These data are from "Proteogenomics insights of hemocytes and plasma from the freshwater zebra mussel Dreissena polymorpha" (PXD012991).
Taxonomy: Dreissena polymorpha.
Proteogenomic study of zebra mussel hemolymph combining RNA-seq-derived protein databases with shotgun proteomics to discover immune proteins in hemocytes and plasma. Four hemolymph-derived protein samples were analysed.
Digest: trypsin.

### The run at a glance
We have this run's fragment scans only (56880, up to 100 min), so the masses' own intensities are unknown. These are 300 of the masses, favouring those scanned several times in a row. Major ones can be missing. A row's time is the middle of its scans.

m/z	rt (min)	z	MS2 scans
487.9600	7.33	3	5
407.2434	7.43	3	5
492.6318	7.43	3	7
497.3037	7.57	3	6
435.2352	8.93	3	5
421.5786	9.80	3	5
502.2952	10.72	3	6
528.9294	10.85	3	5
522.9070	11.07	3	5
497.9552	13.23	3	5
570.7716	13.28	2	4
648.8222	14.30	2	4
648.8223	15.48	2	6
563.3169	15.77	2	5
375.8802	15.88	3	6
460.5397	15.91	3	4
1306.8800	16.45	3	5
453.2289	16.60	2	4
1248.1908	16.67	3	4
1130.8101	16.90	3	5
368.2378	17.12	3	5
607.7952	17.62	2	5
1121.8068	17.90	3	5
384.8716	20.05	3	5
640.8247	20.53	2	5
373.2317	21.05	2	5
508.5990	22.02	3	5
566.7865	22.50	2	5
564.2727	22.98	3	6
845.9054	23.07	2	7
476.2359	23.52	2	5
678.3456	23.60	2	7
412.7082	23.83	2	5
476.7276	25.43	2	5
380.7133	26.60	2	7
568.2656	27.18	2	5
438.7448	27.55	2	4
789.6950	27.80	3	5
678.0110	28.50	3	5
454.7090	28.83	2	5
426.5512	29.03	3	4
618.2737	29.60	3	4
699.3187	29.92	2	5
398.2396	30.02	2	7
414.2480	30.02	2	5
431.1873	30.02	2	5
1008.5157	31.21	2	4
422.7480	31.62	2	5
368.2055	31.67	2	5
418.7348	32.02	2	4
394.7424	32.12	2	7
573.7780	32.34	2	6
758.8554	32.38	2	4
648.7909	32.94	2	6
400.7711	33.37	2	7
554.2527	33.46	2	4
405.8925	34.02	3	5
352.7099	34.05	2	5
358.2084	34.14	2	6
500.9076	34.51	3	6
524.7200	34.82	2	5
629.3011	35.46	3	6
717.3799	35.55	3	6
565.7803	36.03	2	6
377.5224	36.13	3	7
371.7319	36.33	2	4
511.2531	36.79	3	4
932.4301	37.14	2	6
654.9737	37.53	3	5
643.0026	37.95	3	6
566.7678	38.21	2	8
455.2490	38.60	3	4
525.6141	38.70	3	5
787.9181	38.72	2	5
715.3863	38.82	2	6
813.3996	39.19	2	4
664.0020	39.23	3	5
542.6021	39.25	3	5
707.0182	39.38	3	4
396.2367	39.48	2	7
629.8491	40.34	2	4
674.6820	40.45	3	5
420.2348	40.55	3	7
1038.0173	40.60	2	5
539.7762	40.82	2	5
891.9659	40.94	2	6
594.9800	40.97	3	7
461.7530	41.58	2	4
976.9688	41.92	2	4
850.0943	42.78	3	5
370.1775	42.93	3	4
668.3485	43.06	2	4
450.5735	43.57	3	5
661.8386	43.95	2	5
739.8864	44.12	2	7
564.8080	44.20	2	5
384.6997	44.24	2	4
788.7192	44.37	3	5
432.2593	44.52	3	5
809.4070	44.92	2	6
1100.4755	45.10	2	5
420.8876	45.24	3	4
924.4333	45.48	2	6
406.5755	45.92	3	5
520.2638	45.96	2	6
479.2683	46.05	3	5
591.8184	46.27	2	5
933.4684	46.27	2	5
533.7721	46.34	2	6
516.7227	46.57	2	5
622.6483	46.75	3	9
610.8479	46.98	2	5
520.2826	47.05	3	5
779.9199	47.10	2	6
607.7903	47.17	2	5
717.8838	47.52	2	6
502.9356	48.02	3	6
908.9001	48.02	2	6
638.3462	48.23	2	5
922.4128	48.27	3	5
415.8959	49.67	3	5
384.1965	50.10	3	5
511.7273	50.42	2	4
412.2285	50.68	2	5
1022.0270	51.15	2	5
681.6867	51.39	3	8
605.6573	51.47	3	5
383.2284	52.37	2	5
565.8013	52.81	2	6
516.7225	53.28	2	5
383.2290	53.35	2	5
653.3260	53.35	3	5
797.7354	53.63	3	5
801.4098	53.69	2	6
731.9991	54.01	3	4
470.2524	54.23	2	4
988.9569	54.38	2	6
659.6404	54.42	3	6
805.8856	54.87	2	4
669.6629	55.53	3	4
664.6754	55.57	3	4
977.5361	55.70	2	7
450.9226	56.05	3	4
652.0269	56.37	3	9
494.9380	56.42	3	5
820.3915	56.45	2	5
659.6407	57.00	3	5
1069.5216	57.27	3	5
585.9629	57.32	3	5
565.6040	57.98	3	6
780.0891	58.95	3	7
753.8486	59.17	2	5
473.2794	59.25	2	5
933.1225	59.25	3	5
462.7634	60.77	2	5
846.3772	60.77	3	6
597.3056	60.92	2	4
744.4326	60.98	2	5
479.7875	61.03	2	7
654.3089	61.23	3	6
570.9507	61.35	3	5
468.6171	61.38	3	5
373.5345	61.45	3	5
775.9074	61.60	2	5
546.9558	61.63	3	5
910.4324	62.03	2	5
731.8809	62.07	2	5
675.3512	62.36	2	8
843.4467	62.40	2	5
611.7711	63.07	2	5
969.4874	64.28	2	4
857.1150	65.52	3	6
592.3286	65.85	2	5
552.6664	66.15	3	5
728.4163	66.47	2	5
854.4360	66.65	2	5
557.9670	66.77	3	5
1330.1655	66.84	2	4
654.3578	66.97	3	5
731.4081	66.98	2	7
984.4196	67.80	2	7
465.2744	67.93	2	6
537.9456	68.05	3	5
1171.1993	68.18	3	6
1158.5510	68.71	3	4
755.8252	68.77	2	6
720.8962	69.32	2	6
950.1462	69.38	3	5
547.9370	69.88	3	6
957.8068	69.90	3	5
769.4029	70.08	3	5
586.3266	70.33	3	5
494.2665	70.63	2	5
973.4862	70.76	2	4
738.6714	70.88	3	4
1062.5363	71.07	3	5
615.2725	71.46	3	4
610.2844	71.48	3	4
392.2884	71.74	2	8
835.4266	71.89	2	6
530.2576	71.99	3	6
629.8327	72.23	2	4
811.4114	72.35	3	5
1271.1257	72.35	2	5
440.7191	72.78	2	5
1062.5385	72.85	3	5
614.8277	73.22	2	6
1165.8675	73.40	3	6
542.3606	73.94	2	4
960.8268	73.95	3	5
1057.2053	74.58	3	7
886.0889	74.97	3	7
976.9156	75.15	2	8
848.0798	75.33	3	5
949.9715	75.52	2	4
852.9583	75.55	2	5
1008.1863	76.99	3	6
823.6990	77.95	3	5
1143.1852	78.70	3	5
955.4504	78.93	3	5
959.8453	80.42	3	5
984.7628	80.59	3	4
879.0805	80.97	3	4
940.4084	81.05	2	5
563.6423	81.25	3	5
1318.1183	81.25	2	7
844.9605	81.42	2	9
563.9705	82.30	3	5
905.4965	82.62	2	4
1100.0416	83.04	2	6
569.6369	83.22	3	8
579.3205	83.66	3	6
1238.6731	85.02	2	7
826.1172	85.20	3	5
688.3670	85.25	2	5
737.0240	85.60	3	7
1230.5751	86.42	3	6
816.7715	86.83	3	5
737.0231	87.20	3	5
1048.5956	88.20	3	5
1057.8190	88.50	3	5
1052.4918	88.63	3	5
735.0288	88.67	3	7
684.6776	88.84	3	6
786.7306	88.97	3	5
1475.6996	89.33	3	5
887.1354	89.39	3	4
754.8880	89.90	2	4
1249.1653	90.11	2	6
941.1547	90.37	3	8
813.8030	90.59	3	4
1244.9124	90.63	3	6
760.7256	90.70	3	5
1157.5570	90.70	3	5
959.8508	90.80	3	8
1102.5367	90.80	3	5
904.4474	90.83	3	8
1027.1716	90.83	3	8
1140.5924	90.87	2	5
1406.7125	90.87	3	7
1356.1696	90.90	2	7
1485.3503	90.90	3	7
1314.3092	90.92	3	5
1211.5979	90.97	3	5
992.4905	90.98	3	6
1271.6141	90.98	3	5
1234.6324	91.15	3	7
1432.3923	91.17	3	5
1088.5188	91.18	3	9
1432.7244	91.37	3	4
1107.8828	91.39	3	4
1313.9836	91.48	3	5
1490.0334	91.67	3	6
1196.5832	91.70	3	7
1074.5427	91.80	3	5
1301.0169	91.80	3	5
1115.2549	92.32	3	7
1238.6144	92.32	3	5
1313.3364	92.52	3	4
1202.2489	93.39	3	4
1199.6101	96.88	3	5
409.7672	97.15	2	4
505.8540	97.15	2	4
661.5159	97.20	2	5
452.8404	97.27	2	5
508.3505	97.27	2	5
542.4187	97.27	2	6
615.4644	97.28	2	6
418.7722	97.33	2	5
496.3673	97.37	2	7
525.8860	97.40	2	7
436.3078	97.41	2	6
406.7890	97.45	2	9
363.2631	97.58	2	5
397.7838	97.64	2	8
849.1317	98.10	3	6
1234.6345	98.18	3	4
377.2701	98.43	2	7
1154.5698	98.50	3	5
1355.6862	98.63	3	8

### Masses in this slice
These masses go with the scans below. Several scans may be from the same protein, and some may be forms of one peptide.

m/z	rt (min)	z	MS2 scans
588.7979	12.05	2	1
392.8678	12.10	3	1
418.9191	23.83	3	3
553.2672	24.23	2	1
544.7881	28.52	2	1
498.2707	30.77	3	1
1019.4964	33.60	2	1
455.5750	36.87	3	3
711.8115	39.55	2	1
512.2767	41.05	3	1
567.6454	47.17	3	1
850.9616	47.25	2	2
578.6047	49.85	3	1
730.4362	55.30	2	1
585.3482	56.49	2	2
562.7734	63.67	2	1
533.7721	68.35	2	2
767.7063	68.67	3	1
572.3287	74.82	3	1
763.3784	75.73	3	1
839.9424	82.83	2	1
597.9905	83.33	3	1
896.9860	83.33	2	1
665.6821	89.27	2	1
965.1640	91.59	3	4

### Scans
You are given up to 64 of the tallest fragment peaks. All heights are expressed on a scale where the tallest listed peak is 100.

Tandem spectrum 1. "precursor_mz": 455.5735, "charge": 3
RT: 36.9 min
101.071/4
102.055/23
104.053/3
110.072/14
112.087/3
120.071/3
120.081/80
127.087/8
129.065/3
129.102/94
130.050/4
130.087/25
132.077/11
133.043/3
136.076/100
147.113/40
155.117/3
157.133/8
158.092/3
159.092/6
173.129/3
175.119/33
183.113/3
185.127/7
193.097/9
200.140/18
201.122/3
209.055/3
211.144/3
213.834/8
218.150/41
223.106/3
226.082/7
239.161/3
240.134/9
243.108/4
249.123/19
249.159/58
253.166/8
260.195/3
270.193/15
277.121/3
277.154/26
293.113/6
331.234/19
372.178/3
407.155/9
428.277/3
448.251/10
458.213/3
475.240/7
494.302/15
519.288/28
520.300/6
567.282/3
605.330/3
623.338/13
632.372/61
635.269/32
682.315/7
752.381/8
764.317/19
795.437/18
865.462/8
Matched peaks: y1 at 147.113 | y2 at 218.150 | y3 at 331.234 | y4 at 494.302 | y5 at 623.338 | y6 at 752.381 | y7 at 865.462 | b2 at 243.108 | y1-H2O at 129.102 | y1-NH3 at 130.087 | y2-H2O at 200.140 | y2-NH3 at 201.122 | y5-H2O at 605.330 | b2-NH3 at 226.082 | int(LEE) at 372.178 | Imm-Q at 101.071 | Imm-E at 102.055 | Imm-Y at 136.076
Rank 1: NQEKLEEYIAK
Conf.: very high, 99%

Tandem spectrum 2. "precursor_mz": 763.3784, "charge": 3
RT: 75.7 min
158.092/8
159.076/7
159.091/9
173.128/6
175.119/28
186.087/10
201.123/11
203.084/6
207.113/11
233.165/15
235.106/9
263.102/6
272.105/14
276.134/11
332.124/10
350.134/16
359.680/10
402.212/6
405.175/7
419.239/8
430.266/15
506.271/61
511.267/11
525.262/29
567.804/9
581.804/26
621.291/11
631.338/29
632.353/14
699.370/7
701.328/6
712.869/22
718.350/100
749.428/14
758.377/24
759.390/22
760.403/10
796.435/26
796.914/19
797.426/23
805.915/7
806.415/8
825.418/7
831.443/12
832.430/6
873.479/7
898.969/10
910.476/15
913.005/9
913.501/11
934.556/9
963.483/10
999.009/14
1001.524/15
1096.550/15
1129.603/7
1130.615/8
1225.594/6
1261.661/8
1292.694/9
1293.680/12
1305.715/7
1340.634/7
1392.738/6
Matched peaks: y4 at 430.266 | y7 at 759.390 | y9 at 1001.524 | y10 at 1129.603 | y11 at 1292.694 | y14(2+) at 825.418 | y15(2+) at 898.969 | y16(2+) at 963.483 | y17(2+) at 999.009 | b2 at 159.076 | b3-H2O at 272.105 | y10 isotope at 1130.615
Rank 1: GTMAEFQ(deam)EVYKEITNNPSVK picked at isotope +2
Conf.: low, 60%
Not ruled out: GTMAEFQEVYKEITNNPSVK picked at isotope +3 - very low, 25%

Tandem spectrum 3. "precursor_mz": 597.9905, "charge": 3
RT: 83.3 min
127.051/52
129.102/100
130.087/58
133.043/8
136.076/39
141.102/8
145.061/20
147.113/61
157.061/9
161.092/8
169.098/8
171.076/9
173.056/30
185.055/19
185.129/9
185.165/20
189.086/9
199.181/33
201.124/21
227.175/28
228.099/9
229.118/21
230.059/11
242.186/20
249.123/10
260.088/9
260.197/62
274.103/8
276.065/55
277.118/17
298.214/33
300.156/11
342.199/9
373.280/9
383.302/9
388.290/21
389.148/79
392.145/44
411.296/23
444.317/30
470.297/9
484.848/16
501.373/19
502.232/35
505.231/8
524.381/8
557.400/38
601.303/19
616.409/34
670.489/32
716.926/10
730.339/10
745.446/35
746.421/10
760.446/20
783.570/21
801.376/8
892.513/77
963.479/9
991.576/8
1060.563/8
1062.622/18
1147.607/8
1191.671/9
Matched peaks: y1 at 147.113 | y2 at 260.197 | y3 at 388.290 | y4 at 501.373 | y5 at 616.409 | y6 at 745.446 | y7 at 892.513 | y8 at 991.576 | y9 at 1062.622 | y10 at 1191.671 | b2 at 276.065 | b3 at 389.148 | b4 at 502.232 | b5 at 601.303 | b6 at 730.339 | b7 at 801.376 | y1-H2O at 129.102 | y1-NH3 at 130.087 | y2-H2O at 242.186 | a1 at 133.043 | int(II-CO) at 199.181 | int(DI-CO) at 201.124 | int(II) at 227.175 | int(DI) at 229.118 | int(FE-CO) at 249.123 | int(FE) at 277.118 | int(VEA) at 300.156 | int(DII) at 342.199 | int(FED) at 392.145 | int(DLKL) at 470.297 | int(FEDL) at 505.231
Rank 1: C(cam)DIIVEAVFEDLKLK
Conf.: very high, 99%

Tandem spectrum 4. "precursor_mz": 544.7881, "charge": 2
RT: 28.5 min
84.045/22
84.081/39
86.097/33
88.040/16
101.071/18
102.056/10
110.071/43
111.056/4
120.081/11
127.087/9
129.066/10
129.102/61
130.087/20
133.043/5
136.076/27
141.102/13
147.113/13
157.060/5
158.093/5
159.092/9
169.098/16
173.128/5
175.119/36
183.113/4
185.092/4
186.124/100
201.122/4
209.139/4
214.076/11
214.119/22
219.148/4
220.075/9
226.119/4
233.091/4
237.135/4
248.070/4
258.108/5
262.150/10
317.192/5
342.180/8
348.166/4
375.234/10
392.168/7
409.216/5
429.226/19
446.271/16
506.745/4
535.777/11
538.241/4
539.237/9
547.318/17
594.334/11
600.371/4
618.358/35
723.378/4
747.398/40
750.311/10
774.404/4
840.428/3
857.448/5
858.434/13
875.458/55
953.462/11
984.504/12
Matched peaks: y1 at 175.119 | y2 at 262.150 | y3 at 375.234 | y4 at 446.271 | y5 at 547.318 | y6 at 618.358 | y7 at 747.398 | y8 at 875.458 | b2 at 214.119 | b3 at 342.180 | y1-NH3 at 158.093 | y8-H2O at 857.448 | y8-NH3 at 858.434 | y8-H2O(2+) at 429.226 | a2 at 186.124 | precursor-H2O(2+) at 535.777 | int(LS-CO) at 173.128 | int(LS-H2O) at 183.113 | int(LS) at 201.122 | int(QE) at 258.108 | Imm-E-H2O at 84.045 | Imm-L/I at 86.097 | Imm-Q at 101.071 | Imm-E at 102.056
Rank 1: NVQEATALSR
Conf.: very high, 99%

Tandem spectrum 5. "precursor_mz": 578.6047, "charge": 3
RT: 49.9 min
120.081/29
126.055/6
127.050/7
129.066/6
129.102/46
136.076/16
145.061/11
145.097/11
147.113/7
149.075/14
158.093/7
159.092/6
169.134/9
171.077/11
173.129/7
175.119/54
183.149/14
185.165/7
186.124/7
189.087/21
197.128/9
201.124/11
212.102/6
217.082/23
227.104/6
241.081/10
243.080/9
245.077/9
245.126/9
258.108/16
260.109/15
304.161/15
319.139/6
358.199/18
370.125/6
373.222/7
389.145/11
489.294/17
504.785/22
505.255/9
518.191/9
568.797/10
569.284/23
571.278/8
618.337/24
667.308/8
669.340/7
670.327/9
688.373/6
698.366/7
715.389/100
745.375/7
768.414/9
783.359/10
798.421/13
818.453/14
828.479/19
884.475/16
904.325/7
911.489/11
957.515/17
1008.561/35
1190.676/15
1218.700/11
Matched peaks: y1 at 175.119 | y3 at 489.294 | y4 at 618.337 | y5 at 715.389 | y5(2+) at 358.199 | y6 at 828.479 | y7 at 957.515 | b2 at 260.109 | b3 at 389.145 | b4 at 518.191 | y1-NH3 at 158.093 | y5-NH3 at 698.366 | b2-NH3 at 243.080 | Imm-W at 159.092
Rank 1: MQEEMQELPEWKR
Conf.: very high, 99%

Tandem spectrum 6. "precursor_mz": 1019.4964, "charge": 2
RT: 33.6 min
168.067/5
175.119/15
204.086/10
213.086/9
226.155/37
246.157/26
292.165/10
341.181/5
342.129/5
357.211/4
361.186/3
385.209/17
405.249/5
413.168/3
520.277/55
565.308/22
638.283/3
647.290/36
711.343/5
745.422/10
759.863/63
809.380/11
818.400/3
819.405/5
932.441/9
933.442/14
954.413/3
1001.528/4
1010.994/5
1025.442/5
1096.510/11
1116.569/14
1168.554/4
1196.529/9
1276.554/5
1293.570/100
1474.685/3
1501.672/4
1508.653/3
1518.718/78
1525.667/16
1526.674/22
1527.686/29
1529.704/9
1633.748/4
Matched peaks: y1 at 175.119 | y4 at 565.308 | y6 at 809.380 | y10 at 1196.529 | y11 at 1293.570 | y11(2+) at 647.290 | y12(2+) at 711.343 | y13 at 1518.718 | y13(2+) at 759.863 | y14 at 1633.748 | b2 at 292.165 | b3 at 405.249 | b4 at 520.277 | b6 at 745.422 | b16(2+) at 932.441 | y11-NH3 at 1276.554 | y11-H2O(2+) at 638.283 | precursor-NH3(2+) at 1010.994 | int(DP) at 213.086 | int(PK) at 226.155 | int(DPK) at 341.181 | int(KLD) at 357.211
Rank 1: YKLDPKPGNTDEDVQYR
Conf.: very high, 99%

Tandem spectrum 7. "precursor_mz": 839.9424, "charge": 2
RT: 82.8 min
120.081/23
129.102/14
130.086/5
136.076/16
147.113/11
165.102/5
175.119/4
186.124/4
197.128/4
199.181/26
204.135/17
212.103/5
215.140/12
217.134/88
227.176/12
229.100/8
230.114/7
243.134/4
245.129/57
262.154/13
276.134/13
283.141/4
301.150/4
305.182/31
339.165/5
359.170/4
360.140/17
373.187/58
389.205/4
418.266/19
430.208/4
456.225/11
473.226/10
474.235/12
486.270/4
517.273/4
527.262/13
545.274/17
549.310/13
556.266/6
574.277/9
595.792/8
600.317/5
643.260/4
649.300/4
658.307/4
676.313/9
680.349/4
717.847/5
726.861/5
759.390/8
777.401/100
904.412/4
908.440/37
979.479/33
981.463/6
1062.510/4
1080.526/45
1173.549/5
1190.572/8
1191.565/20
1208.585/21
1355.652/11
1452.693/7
Matched peaks: y1 at 147.113 | y2 at 204.135 | y3 at 305.182 | y4 at 418.266 | y5 at 549.310 | y6 at 680.349 | y7 at 777.401 | y7(2+) at 389.205 | y8 at 908.440 | y9 at 979.479 | y10 at 1080.526 | y11 at 1208.585 | y12 at 1355.652 | y13(2+) at 726.861 | b2 at 227.176 | y1-H2O at 129.102 | y1-NH3 at 130.086 | y2-H2O at 186.124 | y7-H2O at 759.390 | y10-H2O at 1062.510 | y11-H2O at 1190.572 | y11-NH3 at 1191.565 | y11-H2O(2+) at 595.792 | y13-H2O(2+) at 717.847 | a2 at 199.181 | int(LT-H2O) at 197.128 | int(QT-H2O) at 212.103 | int(LT) at 215.140 | int(PF-CO) at 217.134 | int(MP) at 229.100 | int(QT) at 230.114 | int(PF) at 245.129 | int(FQ) at 276.134 | int(QTA-H2O) at 283.141 | int(QTA) at 301.150 | int(MPM) at 360.140 | int(PFQ) at 373.187 | int(PMML) at 473.226 | int(PFQT) at 474.235 | int(LPFQ) at 486.270 | int(PFQTA) at 545.274 | int(PMMLT) at 574.277 | int(PFQTAM) at 676.313 | Imm-F at 120.081
Rank 1: LLPFQTAMPMMLTGK
Conf.: very high, 99%

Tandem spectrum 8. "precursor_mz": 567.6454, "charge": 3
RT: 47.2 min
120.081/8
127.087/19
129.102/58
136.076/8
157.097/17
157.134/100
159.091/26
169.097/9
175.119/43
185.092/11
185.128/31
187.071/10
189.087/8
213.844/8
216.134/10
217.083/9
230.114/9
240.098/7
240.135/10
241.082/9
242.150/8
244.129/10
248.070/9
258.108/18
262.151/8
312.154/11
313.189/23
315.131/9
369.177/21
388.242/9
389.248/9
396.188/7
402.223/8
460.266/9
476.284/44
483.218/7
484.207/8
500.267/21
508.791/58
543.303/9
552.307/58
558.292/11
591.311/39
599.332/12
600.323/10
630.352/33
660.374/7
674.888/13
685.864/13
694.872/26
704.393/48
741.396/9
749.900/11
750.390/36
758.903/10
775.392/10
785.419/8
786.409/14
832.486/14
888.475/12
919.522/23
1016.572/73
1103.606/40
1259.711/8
Matched peaks: y1 at 175.119 | y3 at 389.248 | y4 at 476.284 | y5 at 591.311 | y6 at 704.393 | y7 at 832.486 | y8 at 919.522 | y8(2+) at 460.266 | y9 at 1016.572 | y9(2+) at 508.791 | y10 at 1103.606 | y10(2+) at 552.307 | y12(2+) at 630.352 | y13(2+) at 694.872 | y14(2+) at 758.903 | b2 at 185.128 | b3 at 313.189 | y10-H2O(2+) at 543.303 | y13-H2O(2+) at 685.864 | y14-H2O(2+) at 749.900 | y14-NH3(2+) at 750.390 | a2 at 157.134 | int(GV-CO) at 129.102 | int(GV) at 157.097 | int(SP) at 185.092 | int(EG) at 187.071 | int(SK) at 216.134 | int(QE-CO) at 230.114 | int(QE-H2O) at 240.098 | int(LQ) at 242.150 | int(GVS) at 244.129 | int(QE) at 258.108 | int(QEG) at 315.131
Rank 1: ALQEGVSPSKLDSLTR
Conf.: very high, 99%

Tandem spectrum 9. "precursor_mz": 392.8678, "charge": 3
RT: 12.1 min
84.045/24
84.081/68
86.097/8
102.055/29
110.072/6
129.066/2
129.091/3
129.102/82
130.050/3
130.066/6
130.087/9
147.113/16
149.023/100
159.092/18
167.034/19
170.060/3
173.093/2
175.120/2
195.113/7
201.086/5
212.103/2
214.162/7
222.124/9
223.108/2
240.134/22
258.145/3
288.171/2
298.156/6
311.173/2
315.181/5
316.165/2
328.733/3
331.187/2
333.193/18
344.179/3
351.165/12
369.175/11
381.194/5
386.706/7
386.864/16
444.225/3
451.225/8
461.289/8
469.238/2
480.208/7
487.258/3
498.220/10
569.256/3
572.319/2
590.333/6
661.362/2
Matched peaks: y1 at 147.113 | y2 at 333.193 | y3 at 461.289 | y4 at 590.333 | y5 at 661.362 | y5(2+) at 331.187 | b2 at 258.145 | y1-H2O at 129.102 | y1-NH3 at 130.087 | y2-H2O at 315.181 | y2-NH3 at 316.165 | y4-H2O at 572.319 | y6-H2O(2+) at 386.706 | y7-H2O(2+) at 451.225 | b2-H2O at 240.134 | b3-H2O at 369.175 | b4-H2O at 498.220 | b5-H2O at 569.256 | a1 at 102.055 | precursor-H2O(3+) at 386.864 | int(EKW) at 444.225 | Imm-E-H2O at 84.045 | Imm-K-NH3 at 84.081 | Imm-W at 159.092
Rank 1: EKEEAEKWK
Conf.: very high, 99%

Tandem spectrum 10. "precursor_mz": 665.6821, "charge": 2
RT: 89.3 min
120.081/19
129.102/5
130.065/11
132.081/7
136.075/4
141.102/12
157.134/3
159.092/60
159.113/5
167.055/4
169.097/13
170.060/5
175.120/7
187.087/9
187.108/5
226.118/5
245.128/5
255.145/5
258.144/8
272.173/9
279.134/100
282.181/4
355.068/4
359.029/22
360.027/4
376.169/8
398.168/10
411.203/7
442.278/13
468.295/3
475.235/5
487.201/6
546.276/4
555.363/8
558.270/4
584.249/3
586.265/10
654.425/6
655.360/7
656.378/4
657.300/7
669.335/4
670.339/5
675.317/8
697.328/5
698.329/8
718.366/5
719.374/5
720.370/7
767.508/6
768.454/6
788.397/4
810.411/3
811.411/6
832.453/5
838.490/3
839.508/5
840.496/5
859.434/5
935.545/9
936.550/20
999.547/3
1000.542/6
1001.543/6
Matched peaks: no ion series assigned
Rank 1: none found

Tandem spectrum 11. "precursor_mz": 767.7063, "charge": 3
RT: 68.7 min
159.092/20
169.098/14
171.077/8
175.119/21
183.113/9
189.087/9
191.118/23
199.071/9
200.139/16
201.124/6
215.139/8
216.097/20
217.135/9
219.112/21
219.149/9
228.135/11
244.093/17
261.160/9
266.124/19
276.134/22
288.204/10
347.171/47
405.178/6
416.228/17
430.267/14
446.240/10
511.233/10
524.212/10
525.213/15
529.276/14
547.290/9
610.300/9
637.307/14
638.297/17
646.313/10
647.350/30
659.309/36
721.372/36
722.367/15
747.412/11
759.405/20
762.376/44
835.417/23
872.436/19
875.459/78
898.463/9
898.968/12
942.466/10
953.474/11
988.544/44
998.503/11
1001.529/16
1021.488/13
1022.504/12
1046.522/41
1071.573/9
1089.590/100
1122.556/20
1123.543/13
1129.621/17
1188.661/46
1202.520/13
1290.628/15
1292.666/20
Matched peaks: y4 at 430.267 | y7 at 759.405 | y9 at 1001.529 | y10 at 1129.621 | y11 at 1292.666 | y15(2+) at 898.463 | y17(2+) at 998.503 | y19(2+) at 1122.556 | y15(2+) isotope at 898.968
Rank 1: GTM(ox)AEFQEVYKEITNNPSVK
Conf.: high, 90%

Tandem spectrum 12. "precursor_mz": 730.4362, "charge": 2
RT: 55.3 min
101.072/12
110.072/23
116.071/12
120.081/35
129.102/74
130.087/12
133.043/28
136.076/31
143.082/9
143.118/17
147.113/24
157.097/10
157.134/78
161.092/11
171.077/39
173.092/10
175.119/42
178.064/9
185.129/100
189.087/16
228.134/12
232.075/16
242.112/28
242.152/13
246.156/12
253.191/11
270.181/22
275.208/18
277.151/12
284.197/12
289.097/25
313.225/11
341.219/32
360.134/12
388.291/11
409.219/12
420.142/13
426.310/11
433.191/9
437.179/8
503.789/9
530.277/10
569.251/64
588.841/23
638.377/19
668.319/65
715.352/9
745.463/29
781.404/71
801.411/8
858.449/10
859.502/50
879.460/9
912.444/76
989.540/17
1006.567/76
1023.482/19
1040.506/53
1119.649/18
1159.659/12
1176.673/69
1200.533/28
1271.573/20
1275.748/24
Matched peaks: y1 at 147.113 | y2 at 275.208 | y3 at 388.291 | y7 at 745.463 | y8 at 859.502 | y9 at 1006.567 | y9(2+) at 503.789 | y10 at 1119.649 | y11 at 1176.673 | y11(2+) at 588.841 | y12 at 1275.748 | y12(2+) at 638.377 | b2 at 185.129 | b3 at 284.197 | b4 at 341.219 | y1-H2O at 129.102 | y1-NH3 at 130.087 | y9-NH3 at 989.540 | y11-NH3 at 1159.659 | a2 at 157.134 | a4 at 313.225 | int(LVG) at 270.181 | Imm-Q at 101.072 | Imm-F at 120.081
Rank 1: ALVGLFNGQTALKK
Conf.: very high, 99%

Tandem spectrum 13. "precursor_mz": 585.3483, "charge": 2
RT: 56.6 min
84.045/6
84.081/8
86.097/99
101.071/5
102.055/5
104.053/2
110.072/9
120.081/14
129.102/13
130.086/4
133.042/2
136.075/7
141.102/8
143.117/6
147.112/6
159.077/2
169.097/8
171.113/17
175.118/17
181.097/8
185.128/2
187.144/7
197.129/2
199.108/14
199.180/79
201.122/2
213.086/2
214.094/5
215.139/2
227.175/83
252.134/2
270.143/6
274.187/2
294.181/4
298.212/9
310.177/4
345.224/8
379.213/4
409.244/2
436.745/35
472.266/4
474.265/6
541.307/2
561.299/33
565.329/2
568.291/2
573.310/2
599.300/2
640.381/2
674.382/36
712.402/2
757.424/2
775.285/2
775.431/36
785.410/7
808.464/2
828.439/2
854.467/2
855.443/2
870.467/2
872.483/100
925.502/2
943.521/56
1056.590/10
Matched peaks: y1 at 175.118 | y2 at 274.187 | y3 at 345.224 | y4 at 474.265 | y5 at 561.299 | y6 at 674.382 | y7 at 775.431 | y8 at 872.483 | y8(2+) at 436.745 | y9 at 943.521 | y9(2+) at 472.266 | b2 at 227.175 | b3 at 298.212 | y7-H2O at 757.424 | y7-H2O(2+) at 379.213 | y8-H2O at 854.467 | y9-H2O at 925.502 | a2 at 199.180 | int(AP-CO) at 141.102 | int(AV-CO) at 143.117 | int(AP) at 169.097 | int(AV) at 171.113 | int(PT-H2O) at 181.097 | int(LA) at 185.128 | int(TL-CO) at 187.144 | int(TL-H2O) at 197.129 | int(PT) at 199.108 | int(LS) at 201.122 | int(TL) at 215.139 | int(APT-H2O) at 252.134 | int(APT) at 270.143 | int(PTLSEA) at 599.300 | Imm-E-H2O at 84.045 | Imm-L/I at 86.097 | Imm-E at 102.055
Rank 1: ILAPTLSEAVR
Conf.: very high, 99%

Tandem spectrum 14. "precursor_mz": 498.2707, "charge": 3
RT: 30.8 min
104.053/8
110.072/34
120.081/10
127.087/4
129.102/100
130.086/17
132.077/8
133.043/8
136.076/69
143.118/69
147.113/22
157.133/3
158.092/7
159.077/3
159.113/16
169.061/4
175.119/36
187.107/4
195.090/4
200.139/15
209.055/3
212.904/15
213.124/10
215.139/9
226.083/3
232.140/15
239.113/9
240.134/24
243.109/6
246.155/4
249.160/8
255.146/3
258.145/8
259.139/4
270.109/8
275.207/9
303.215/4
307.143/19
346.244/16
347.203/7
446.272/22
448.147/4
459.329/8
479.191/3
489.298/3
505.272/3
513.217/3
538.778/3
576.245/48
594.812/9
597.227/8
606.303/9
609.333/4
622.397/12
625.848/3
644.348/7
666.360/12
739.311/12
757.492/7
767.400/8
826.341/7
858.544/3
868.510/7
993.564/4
Against scan 1, the neutral mass is about 128.09 Da heavier. The peaks in common include scan 1's b2 and y1. Shifted by that mass: scan 1's y2 to 346.244 (y3 here), y3 to 459.329 (y4 here), y4 to 622.397 (y5 here), y7 to 993.564 (y8 here).
Matched peaks: y1 at 147.113 | y2 at 275.207 | y3 at 346.244 | y4 at 459.329 | y5 at 622.397 | y8 at 993.564 | y10(2+) at 625.848 | b2 at 243.109 | y1-H2O at 129.102 | y1-NH3 at 130.086 | b2-NH3 at 226.083 | Imm-Y at 136.076
Rank 1: NQEKLEEYIAKK
Conf.: very high, 99%
Probably co-isolated: HTDDQMTGYVATR (3+), giving y1 at 175.119 | b2 at 239.113 | y3 at 347.203 | y4 at 446.272 | b5 at 597.227 | y5 at 609.333 | y6 at 666.360 | y7 at 767.400

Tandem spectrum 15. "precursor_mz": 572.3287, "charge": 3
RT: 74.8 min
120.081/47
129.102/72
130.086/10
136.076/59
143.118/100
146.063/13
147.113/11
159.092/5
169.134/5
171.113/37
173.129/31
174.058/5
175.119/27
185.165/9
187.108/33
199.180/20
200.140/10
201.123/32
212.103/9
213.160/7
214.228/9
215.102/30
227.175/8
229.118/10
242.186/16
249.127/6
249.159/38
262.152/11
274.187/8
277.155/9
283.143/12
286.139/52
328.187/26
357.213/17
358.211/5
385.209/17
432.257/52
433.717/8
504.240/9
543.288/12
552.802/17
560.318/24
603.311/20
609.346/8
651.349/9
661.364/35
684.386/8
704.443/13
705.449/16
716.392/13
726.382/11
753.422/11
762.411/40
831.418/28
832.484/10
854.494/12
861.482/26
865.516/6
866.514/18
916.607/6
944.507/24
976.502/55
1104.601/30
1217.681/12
Matched peaks: y1 at 175.119 | y2 at 262.152 | y4 at 432.257 | y5 at 560.318 | y6 at 661.364 | y7 at 762.411 | y8 at 861.482 | y9 at 976.502 | y10 at 1104.601 | y10(2+) at 552.802 | y11 at 1217.681 | y11(2+) at 609.346 | b2 at 171.113 | b3 at 286.139 | b4 at 385.209 | b8 at 854.494 | y3-NH3 at 358.211 | y5-NH3 at 543.288 | a2 at 143.118 | a4 at 357.213 | int(VT-CO) at 173.129 | int(VI-CO) at 185.165 | int(DV-CO) at 187.108 | int(IL-CO) at 199.180 | int(VT) at 201.123 | int(VI) at 213.160 | int(DV) at 215.102 | int(IL) at 227.175 | int(ID) at 229.118 | int(LK) at 242.186 | int(IDV) at 328.187
Rank 1: GIDVILKDVTTQGLSR
Conf.: very high, 99%

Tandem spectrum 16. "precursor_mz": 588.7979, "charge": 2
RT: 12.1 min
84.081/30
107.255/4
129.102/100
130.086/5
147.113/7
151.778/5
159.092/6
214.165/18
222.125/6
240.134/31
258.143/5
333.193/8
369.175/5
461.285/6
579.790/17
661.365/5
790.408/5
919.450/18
The same neutral mass as scan 9, at another charge and at about the same time. Recurring here: scan 9's b2, y1, y2, y3 and y5.
Matched peaks: y1 at 147.113 | y2 at 333.193 | y3 at 461.285 | y5 at 661.365 | y6 at 790.408 | y7 at 919.450 | b2 at 258.143 | y1-H2O at 129.102 | y1-NH3 at 130.086 | b2-H2O at 240.134 | b3-H2O at 369.175 | precursor-H2O(2+) at 579.790 | Imm-K-NH3 at 84.081 | Imm-W at 159.092
Rank 1: EKEEAEKWK
Conf.: very high, 99%

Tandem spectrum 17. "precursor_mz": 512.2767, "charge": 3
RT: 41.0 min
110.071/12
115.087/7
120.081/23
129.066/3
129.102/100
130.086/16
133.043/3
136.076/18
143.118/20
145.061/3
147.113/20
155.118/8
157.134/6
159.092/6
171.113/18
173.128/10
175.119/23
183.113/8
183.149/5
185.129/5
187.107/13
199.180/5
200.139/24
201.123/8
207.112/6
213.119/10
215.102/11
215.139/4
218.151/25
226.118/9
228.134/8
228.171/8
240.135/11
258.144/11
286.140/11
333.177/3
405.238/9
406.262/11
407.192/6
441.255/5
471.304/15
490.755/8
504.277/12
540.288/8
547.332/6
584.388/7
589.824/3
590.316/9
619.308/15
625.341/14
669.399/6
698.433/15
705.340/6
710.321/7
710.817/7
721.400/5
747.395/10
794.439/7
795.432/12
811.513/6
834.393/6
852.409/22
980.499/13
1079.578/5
Matched peaks: y1 at 147.113 | y2 at 218.151 | y3 at 333.177 | y5 at 590.316 | y6 at 705.340 | y7 at 852.409 | y8 at 980.499 | y8(2+) at 490.755 | y9 at 1079.578 | y9(2+) at 540.288 | y10(2+) at 589.824 | y11(2+) at 625.341 | b3 at 286.140 | y1-H2O at 129.102 | y1-NH3 at 130.086 | y2-H2O at 200.139 | y2-NH3 at 201.123 | y7-H2O at 834.393 | a2 at 145.061 | a3 at 258.144 | Imm-F at 120.081
Rank 1: DGIAVVKFDEKDAK
Conf.: very high, 99%

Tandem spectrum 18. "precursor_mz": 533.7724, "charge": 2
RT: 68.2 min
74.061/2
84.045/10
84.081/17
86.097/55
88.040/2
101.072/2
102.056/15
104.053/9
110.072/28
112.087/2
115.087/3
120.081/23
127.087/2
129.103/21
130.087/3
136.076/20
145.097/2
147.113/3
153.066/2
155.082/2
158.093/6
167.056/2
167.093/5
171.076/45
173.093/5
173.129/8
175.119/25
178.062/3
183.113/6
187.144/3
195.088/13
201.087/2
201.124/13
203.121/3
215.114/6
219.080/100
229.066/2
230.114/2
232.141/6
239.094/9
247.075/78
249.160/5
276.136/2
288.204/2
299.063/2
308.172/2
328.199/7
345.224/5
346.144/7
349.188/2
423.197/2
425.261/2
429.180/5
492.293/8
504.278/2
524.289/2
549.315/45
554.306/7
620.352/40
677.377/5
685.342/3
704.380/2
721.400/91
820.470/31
Matched peaks: y1 at 175.119 | y2 at 232.141 | y3 at 345.224 | y4 at 492.293 | y5 at 549.315 | y6 at 620.352 | y7 at 721.400 | y8 at 820.470 | b2 at 247.075 | b3 at 346.144 | y1-NH3 at 158.093 | y2-NH3 at 215.114 | y3-NH3 at 328.199 | y7-NH3 at 704.380 | b2-H2O at 229.066 | b4-H2O at 429.180 | a1 at 88.040 | a2 at 219.080 | int(TA-CO) at 145.097 | int(TA-H2O) at 155.082 | int(TA) at 173.093 | int(VT-CO) at 173.129 | int(VT-H2O) at 183.113 | int(VT) at 201.124 | int(TAG) at 230.114 | int(AGF) at 276.136 | Imm-T at 74.061 | Imm-L/I at 86.097 | Imm-M at 104.053 | Imm-R-NH3 at 112.087 | Imm-F at 120.081
Rank 1: DMVTAGFLGR
Conf.: very high, 99%

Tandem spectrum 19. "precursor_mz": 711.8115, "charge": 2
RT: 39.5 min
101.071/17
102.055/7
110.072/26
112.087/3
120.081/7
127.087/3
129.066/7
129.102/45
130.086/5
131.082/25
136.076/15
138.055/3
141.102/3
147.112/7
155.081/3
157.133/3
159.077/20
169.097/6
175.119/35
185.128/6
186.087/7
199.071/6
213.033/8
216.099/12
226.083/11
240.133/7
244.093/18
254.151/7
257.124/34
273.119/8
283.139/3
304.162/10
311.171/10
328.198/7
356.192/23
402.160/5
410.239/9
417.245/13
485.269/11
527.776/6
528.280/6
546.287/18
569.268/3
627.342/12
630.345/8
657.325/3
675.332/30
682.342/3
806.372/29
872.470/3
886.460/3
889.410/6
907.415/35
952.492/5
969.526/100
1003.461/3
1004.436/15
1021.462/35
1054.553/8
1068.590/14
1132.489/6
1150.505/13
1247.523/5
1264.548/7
Matched peaks: y1 at 175.119 | y2 at 304.162 | y3 at 417.245 | y4 at 546.287 | y5 at 675.332 | y6 at 806.372 | y7 at 907.415 | y8 at 1021.462 | y9 at 1150.505 | y10 at 1264.548 | b2 at 159.077 | b3 at 273.119 | b4 at 402.160 | y4-H2O at 528.280 | y5-H2O at 657.325 | y7-H2O at 889.410 | y8-H2O at 1003.461 | y8-NH3 at 1004.436 | y9-H2O at 1132.489 | y10-NH3 at 1247.523 | a2 at 131.082 | Imm-E at 102.055 | Imm-R-NH3 at 112.087
Rank 1: SANENTMEELER
Conf.: very high, 99%
Probably co-isolated: AGQVVPGYGHAVLR (2+), giving b2 at 129.066 | b3 at 257.124 | b4 at 356.192 | y8 at 872.470 | y9 at 969.526 | y10 at 1068.590

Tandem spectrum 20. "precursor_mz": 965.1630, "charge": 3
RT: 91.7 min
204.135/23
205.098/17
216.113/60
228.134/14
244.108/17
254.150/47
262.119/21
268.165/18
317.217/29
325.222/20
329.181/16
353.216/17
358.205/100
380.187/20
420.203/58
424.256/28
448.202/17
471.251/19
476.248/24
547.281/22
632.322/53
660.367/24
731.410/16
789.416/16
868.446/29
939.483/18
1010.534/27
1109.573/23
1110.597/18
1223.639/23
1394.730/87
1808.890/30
Matched peaks: y2 at 204.135 | y3 at 317.217 | y6 at 632.322 | y8 at 868.446 | y9 at 939.483 | y10 at 1010.534 | y11 at 1109.573 | y14 at 1394.730 | y18 at 1808.890 | y25(2+) at 1223.639 | b2 at 205.098 | b3 at 262.119 | b4 at 448.202 | b3-H2O at 244.108 | a4 at 420.203 | int(GVA) at 228.134 | int(PVG) at 254.150 | int(GVAT) at 329.181 | int(PVGV) at 353.216 | int(PVGVA) at 424.256
Rank 1: GFGWPVGVATLADEVGIDVAAHVAEDLGK
Conf.: high, 90%

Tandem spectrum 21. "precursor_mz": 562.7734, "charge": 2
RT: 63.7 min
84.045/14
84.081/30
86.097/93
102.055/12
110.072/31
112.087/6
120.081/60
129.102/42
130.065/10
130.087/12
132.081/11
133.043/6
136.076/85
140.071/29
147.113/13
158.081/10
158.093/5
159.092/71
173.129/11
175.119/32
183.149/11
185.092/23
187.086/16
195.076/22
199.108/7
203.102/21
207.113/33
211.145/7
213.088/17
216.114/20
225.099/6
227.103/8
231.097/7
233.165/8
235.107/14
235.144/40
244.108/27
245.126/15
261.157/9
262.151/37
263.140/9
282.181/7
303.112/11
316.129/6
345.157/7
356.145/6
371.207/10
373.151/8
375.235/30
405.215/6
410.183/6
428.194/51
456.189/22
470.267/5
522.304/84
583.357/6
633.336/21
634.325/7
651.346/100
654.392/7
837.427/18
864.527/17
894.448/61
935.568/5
Matched peaks: y1 at 175.119 | y2 at 262.151 | y3 at 375.235 | y4 at 522.304 | y5 at 651.346 | y6 at 837.427 | y7 at 894.448 | b2 at 231.097 | y1-NH3 at 158.093 | y2-NH3 at 245.126 | y5-H2O at 633.336 | y5-NH3 at 634.325 | b2-H2O at 213.088 | b4-H2O at 456.189 | a1 at 102.055 | a2 at 203.102 | int(GW-CO) at 216.114 | int(GW) at 244.108 | int(WE) at 316.129 | int(TGW) at 345.157 | int(GWE) at 373.151 | Imm-E-H2O at 84.045 | Imm-L/I at 86.097 | Imm-R-NH3 at 112.087 | Imm-F at 120.081 | Imm-W at 159.092
Rank 1: ETGWEFISR
Conf.: very high, 99%

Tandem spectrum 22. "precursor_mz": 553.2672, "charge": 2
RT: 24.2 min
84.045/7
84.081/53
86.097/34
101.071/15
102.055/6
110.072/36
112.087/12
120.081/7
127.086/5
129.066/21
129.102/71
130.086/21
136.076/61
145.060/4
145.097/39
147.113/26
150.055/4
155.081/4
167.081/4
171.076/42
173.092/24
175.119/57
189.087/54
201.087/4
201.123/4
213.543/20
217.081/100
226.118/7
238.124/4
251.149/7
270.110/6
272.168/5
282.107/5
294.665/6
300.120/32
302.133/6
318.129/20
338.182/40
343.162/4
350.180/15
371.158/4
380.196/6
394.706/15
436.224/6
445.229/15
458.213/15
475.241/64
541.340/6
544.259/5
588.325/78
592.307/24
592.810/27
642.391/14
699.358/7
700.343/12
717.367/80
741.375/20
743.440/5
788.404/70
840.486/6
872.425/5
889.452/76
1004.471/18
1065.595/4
Matched peaks: y1 at 175.119 | y2 at 338.182 | y3 at 475.241 | y4 at 588.325 | y4(2+) at 294.665 | y5 at 717.367 | y6 at 788.404 | y6(2+) at 394.706 | y7 at 889.452 | y7(2+) at 445.229 | y8 at 1004.471 | b2 at 217.081 | b3 at 318.129 | y3-NH3 at 458.213 | y5-H2O at 699.358 | y5-NH3 at 700.343 | y5-H2O(2+) at 350.180 | y7-NH3 at 872.425 | y7-H2O(2+) at 436.224 | b3-H2O at 300.120 | b4-H2O at 371.158 | a2 at 189.087 | precursor-H2O(2+) at 544.259 | int(TA-CO) at 145.097 | int(TA-H2O) at 155.081 | int(TA) at 173.092 | int(AE) at 201.087 | int(LH) at 251.149 | int(TAE) at 302.133 | Imm-E-H2O at 84.045 | Imm-L/I at 86.097 | Imm-E at 102.055 | Imm-H at 110.072 | Imm-R-NH3 at 112.087 | Imm-Y at 136.076
Rank 1: TDTAELHYR
Conf.: very high, 99%

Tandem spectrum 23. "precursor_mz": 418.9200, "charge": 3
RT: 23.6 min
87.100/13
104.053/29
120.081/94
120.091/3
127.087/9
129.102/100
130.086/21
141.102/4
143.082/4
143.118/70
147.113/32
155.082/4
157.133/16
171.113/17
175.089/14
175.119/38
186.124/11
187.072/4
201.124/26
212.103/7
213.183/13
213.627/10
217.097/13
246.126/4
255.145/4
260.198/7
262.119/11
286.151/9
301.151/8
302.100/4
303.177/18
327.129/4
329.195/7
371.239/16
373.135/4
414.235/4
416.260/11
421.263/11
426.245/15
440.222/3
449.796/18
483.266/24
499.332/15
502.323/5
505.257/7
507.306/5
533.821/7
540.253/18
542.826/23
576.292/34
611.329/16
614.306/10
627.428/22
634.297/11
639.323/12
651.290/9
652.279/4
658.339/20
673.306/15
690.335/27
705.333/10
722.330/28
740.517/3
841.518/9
Matched peaks: y1 at 175.119 | y3 at 371.239 | y3(2+) at 186.124 | y4 at 499.332 | y5 at 627.428 | y6 at 740.517 | y8(2+) at 449.796 | y9(2+) at 507.306 | y10(2+) at 542.826 | b2 at 171.113 | y10-H2O(2+) at 533.821 | a2 at 143.118
Rank 1: GLADGTIKKPVR
Conf.: high, 90%
Probably co-isolated: GKDIPNKELLK (3+), giving y1 at 147.113 | y2 at 260.198 | b3 at 301.151 | b4 at 414.235 | y4 at 502.323 | y7 at 841.518

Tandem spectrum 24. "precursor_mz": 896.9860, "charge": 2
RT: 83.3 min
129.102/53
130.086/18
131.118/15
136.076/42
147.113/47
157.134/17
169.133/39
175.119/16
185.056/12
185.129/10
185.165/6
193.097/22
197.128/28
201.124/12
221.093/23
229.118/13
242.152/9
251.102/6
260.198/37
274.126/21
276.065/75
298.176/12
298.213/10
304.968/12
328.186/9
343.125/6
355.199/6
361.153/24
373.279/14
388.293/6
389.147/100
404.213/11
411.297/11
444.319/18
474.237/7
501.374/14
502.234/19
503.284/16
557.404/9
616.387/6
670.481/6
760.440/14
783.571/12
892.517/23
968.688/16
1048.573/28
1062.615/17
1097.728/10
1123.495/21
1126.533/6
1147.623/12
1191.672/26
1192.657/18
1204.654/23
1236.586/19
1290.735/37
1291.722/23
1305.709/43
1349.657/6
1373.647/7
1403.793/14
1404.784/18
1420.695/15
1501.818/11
Matched peaks: y1 at 147.113 | y2 at 260.198 | y3 at 388.293 | y4 at 501.374 | y7 at 892.517 | y9 at 1062.615 | y10 at 1191.672 | y11 at 1290.735 | b2 at 276.065 | b3 at 389.147 | b4 at 502.234 | y1-H2O at 129.102 | y1-NH3 at 130.086 | a3 at 361.153 | a4 at 474.237
Rank 1: C(cam)DIIVEAVFEDLKLK picked at isotope +1
Conf.: very high, 99%

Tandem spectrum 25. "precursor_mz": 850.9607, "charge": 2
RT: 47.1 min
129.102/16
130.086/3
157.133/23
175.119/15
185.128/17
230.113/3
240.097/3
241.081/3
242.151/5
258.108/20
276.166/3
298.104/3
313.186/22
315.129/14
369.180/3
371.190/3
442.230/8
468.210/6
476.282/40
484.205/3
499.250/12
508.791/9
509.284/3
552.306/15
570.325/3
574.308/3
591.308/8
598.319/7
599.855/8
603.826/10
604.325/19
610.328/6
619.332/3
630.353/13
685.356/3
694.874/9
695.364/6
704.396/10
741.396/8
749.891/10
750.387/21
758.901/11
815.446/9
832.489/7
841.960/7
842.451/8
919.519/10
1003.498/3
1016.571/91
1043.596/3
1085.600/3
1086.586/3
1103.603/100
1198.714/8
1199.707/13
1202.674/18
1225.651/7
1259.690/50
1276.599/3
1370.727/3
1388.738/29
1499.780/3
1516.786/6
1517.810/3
Same neutral mass as scan 8, at another charge and at about the same time. Recurring here: that scan's y8, y9, y9(2+), y10, y10(2+), y12(2+), y13(2+) and y14(2+).
Matched peaks: y1 at 175.119 | y2 at 276.166 | y4 at 476.282 | y5 at 591.308 | y6 at 704.396 | y7 at 832.489 | y8 at 919.519 | y9 at 1016.571 | y9(2+) at 508.791 | y10 at 1103.603 | y10(2+) at 552.306 | y11 at 1202.674 | y12 at 1259.690 | y12(2+) at 630.353 | y13 at 1388.738 | y13(2+) at 694.874 | y14 at 1516.786 | y14(2+) at 758.901 | y15(2+) at 815.446 | b2 at 185.128 | b3 at 313.186 | b4 at 442.230 | b5 at 499.250 | b6 at 598.319 | b7 at 685.356 | b12 at 1225.651 | y10-H2O at 1085.600 | y10-NH3 at 1086.586 | y13-H2O at 1370.727 | y14-NH3 at 1499.780 | y14-H2O(2+) at 749.891 | y14-NH3(2+) at 750.387 | b12-H2O(2+) at 604.325 | a2 at 157.133 | a6 at 570.325 | precursor-H2O(2+) at 841.960 | precursor-NH3(2+) at 842.451 | int(QE-CO) at 230.113 | int(QE-H2O) at 240.097 | int(LQ) at 242.151 | int(QE) at 258.108 | int(QEG) at 315.129 | int(LQE) at 371.190
Rank 1: ALQEGVSPSKLDSLTR
Conf.: very high, 99%

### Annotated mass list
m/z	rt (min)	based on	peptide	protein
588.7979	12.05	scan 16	EKEEAEKWK	Uncharacterized protein (A0A9D4FU60)
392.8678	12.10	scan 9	EKEEAEKWK	Uncharacterized protein (A0A9D4FU60)
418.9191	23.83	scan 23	GLADGTIKKPVR	Trifunctional enzyme subunit alpha, mitochondrial (A0A9D3Y5B5)
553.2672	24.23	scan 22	TDTAELHYR	Proteasome subunit beta (A0A9D4DZV2)
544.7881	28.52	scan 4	NVQEATALSR	Trifunctional enzyme subunit alpha, mitochondrial (A0A9D3Y5B5)
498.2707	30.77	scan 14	NQEKLEEYIAKK	Uncharacterized protein (A0A9D4FU60)
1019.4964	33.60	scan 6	YKLDPKPGNTDEDVQYR	Trifunctional enzyme subunit alpha, mitochondrial (A0A9D3Y5B5)
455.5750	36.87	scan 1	NQEKLEEYIAK	Uncharacterized protein (A0A9D4FU60)
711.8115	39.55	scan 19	SANENTMEELER	Trifunctional enzyme subunit alpha, mitochondrial (A0A9D3Y5B5)
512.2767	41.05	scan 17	DGIAVVKFDEKDAK	Trifunctional enzyme subunit alpha, mitochondrial (A0A9D3Y5B5)
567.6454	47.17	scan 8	ALQEGVSPSKLDSLTR	Trifunctional enzyme subunit alpha, mitochondrial (A0A9D3Y5B5)
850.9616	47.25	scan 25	ALQEGVSPSKLDSLTR	Trifunctional enzyme subunit alpha, mitochondrial (A0A9D3Y5B5)
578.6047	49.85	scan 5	MQEEMQELPEWKR	Uncharacterized protein (A0A9D4FU60)
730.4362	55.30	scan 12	ALVGLFNGQTALKK	Trifunctional enzyme subunit alpha, mitochondrial (A0A9D3Y5B5)
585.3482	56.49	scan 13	ILAPTLSEAVR	Trifunctional enzyme subunit alpha, mitochondrial (A0A9D3Y5B5)
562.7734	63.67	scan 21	ETGWEFISR	Proteasome subunit beta (A0A9D4DZV2)
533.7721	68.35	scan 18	DMVTAGFLGR	Trifunctional enzyme subunit alpha, mitochondrial (A0A9D3Y5B5)
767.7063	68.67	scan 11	GTM(ox)AEFQEVYKEITNNPSVK	Trifunctional enzyme subunit alpha, mitochondrial (A0A9D3Y5B5)
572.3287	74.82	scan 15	GIDVILKDVTTQGLSR	Trifunctional enzyme subunit alpha, mitochondrial (A0A9D3Y5B5)
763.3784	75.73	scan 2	GTMAEFQ(deam)EVYKEITNNPSVK picked at isotope +2 (uncertain)	Trifunctional enzyme subunit alpha, mitochondrial (A0A9D3Y5B5)
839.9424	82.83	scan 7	LLPFQTAMPMMLTGK	Trifunctional enzyme subunit alpha, mitochondrial (A0A9D3Y5B5)
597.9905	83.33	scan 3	C(cam)DIIVEAVFEDLKLK	Trifunctional enzyme subunit alpha, mitochondrial (A0A9D3Y5B5)
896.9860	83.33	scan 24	C(cam)DIIVEAVFEDLKLK picked at isotope +1	Trifunctional enzyme subunit alpha, mitochondrial (A0A9D3Y5B5)
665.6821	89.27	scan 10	unknown	-
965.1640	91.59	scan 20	GFGWPVGVATLADEVGIDVAAHVAEDLGK	Trifunctional enzyme subunit alpha, mitochondrial (A0A9D3Y5B5)

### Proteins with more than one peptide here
- Scans 1, 5, 9, 14 and 16: 4 peptides of Uncharacterized protein (DPMN_131966, A0A9D4FU60). These scans cover residues 98-109, 112-120 and 180-192 of its 372 residues.
- Scans 2, 3, 4, 6, 7, 8, 11, 12, 13, 15, 17, 18, 19, 20, 23, 24 and 25: 14 peptides of Trifunctional enzyme subunit alpha, mitochondrial (DPMN_081024, A0A9D3Y5B5). These scans cover residues 50-63, 70-89, 115-124, 194-208, 234-245, 253-264, 342-355, 388-403, 445-459, 554-609, 625-634 and 663-679 of its 767 residues.
- Scans 21 and 22: 2 peptides of Proteasome subunit beta (DPMN_171517, A0A9D4DZV2). These scans cover residues 261-278 of its 286 residues.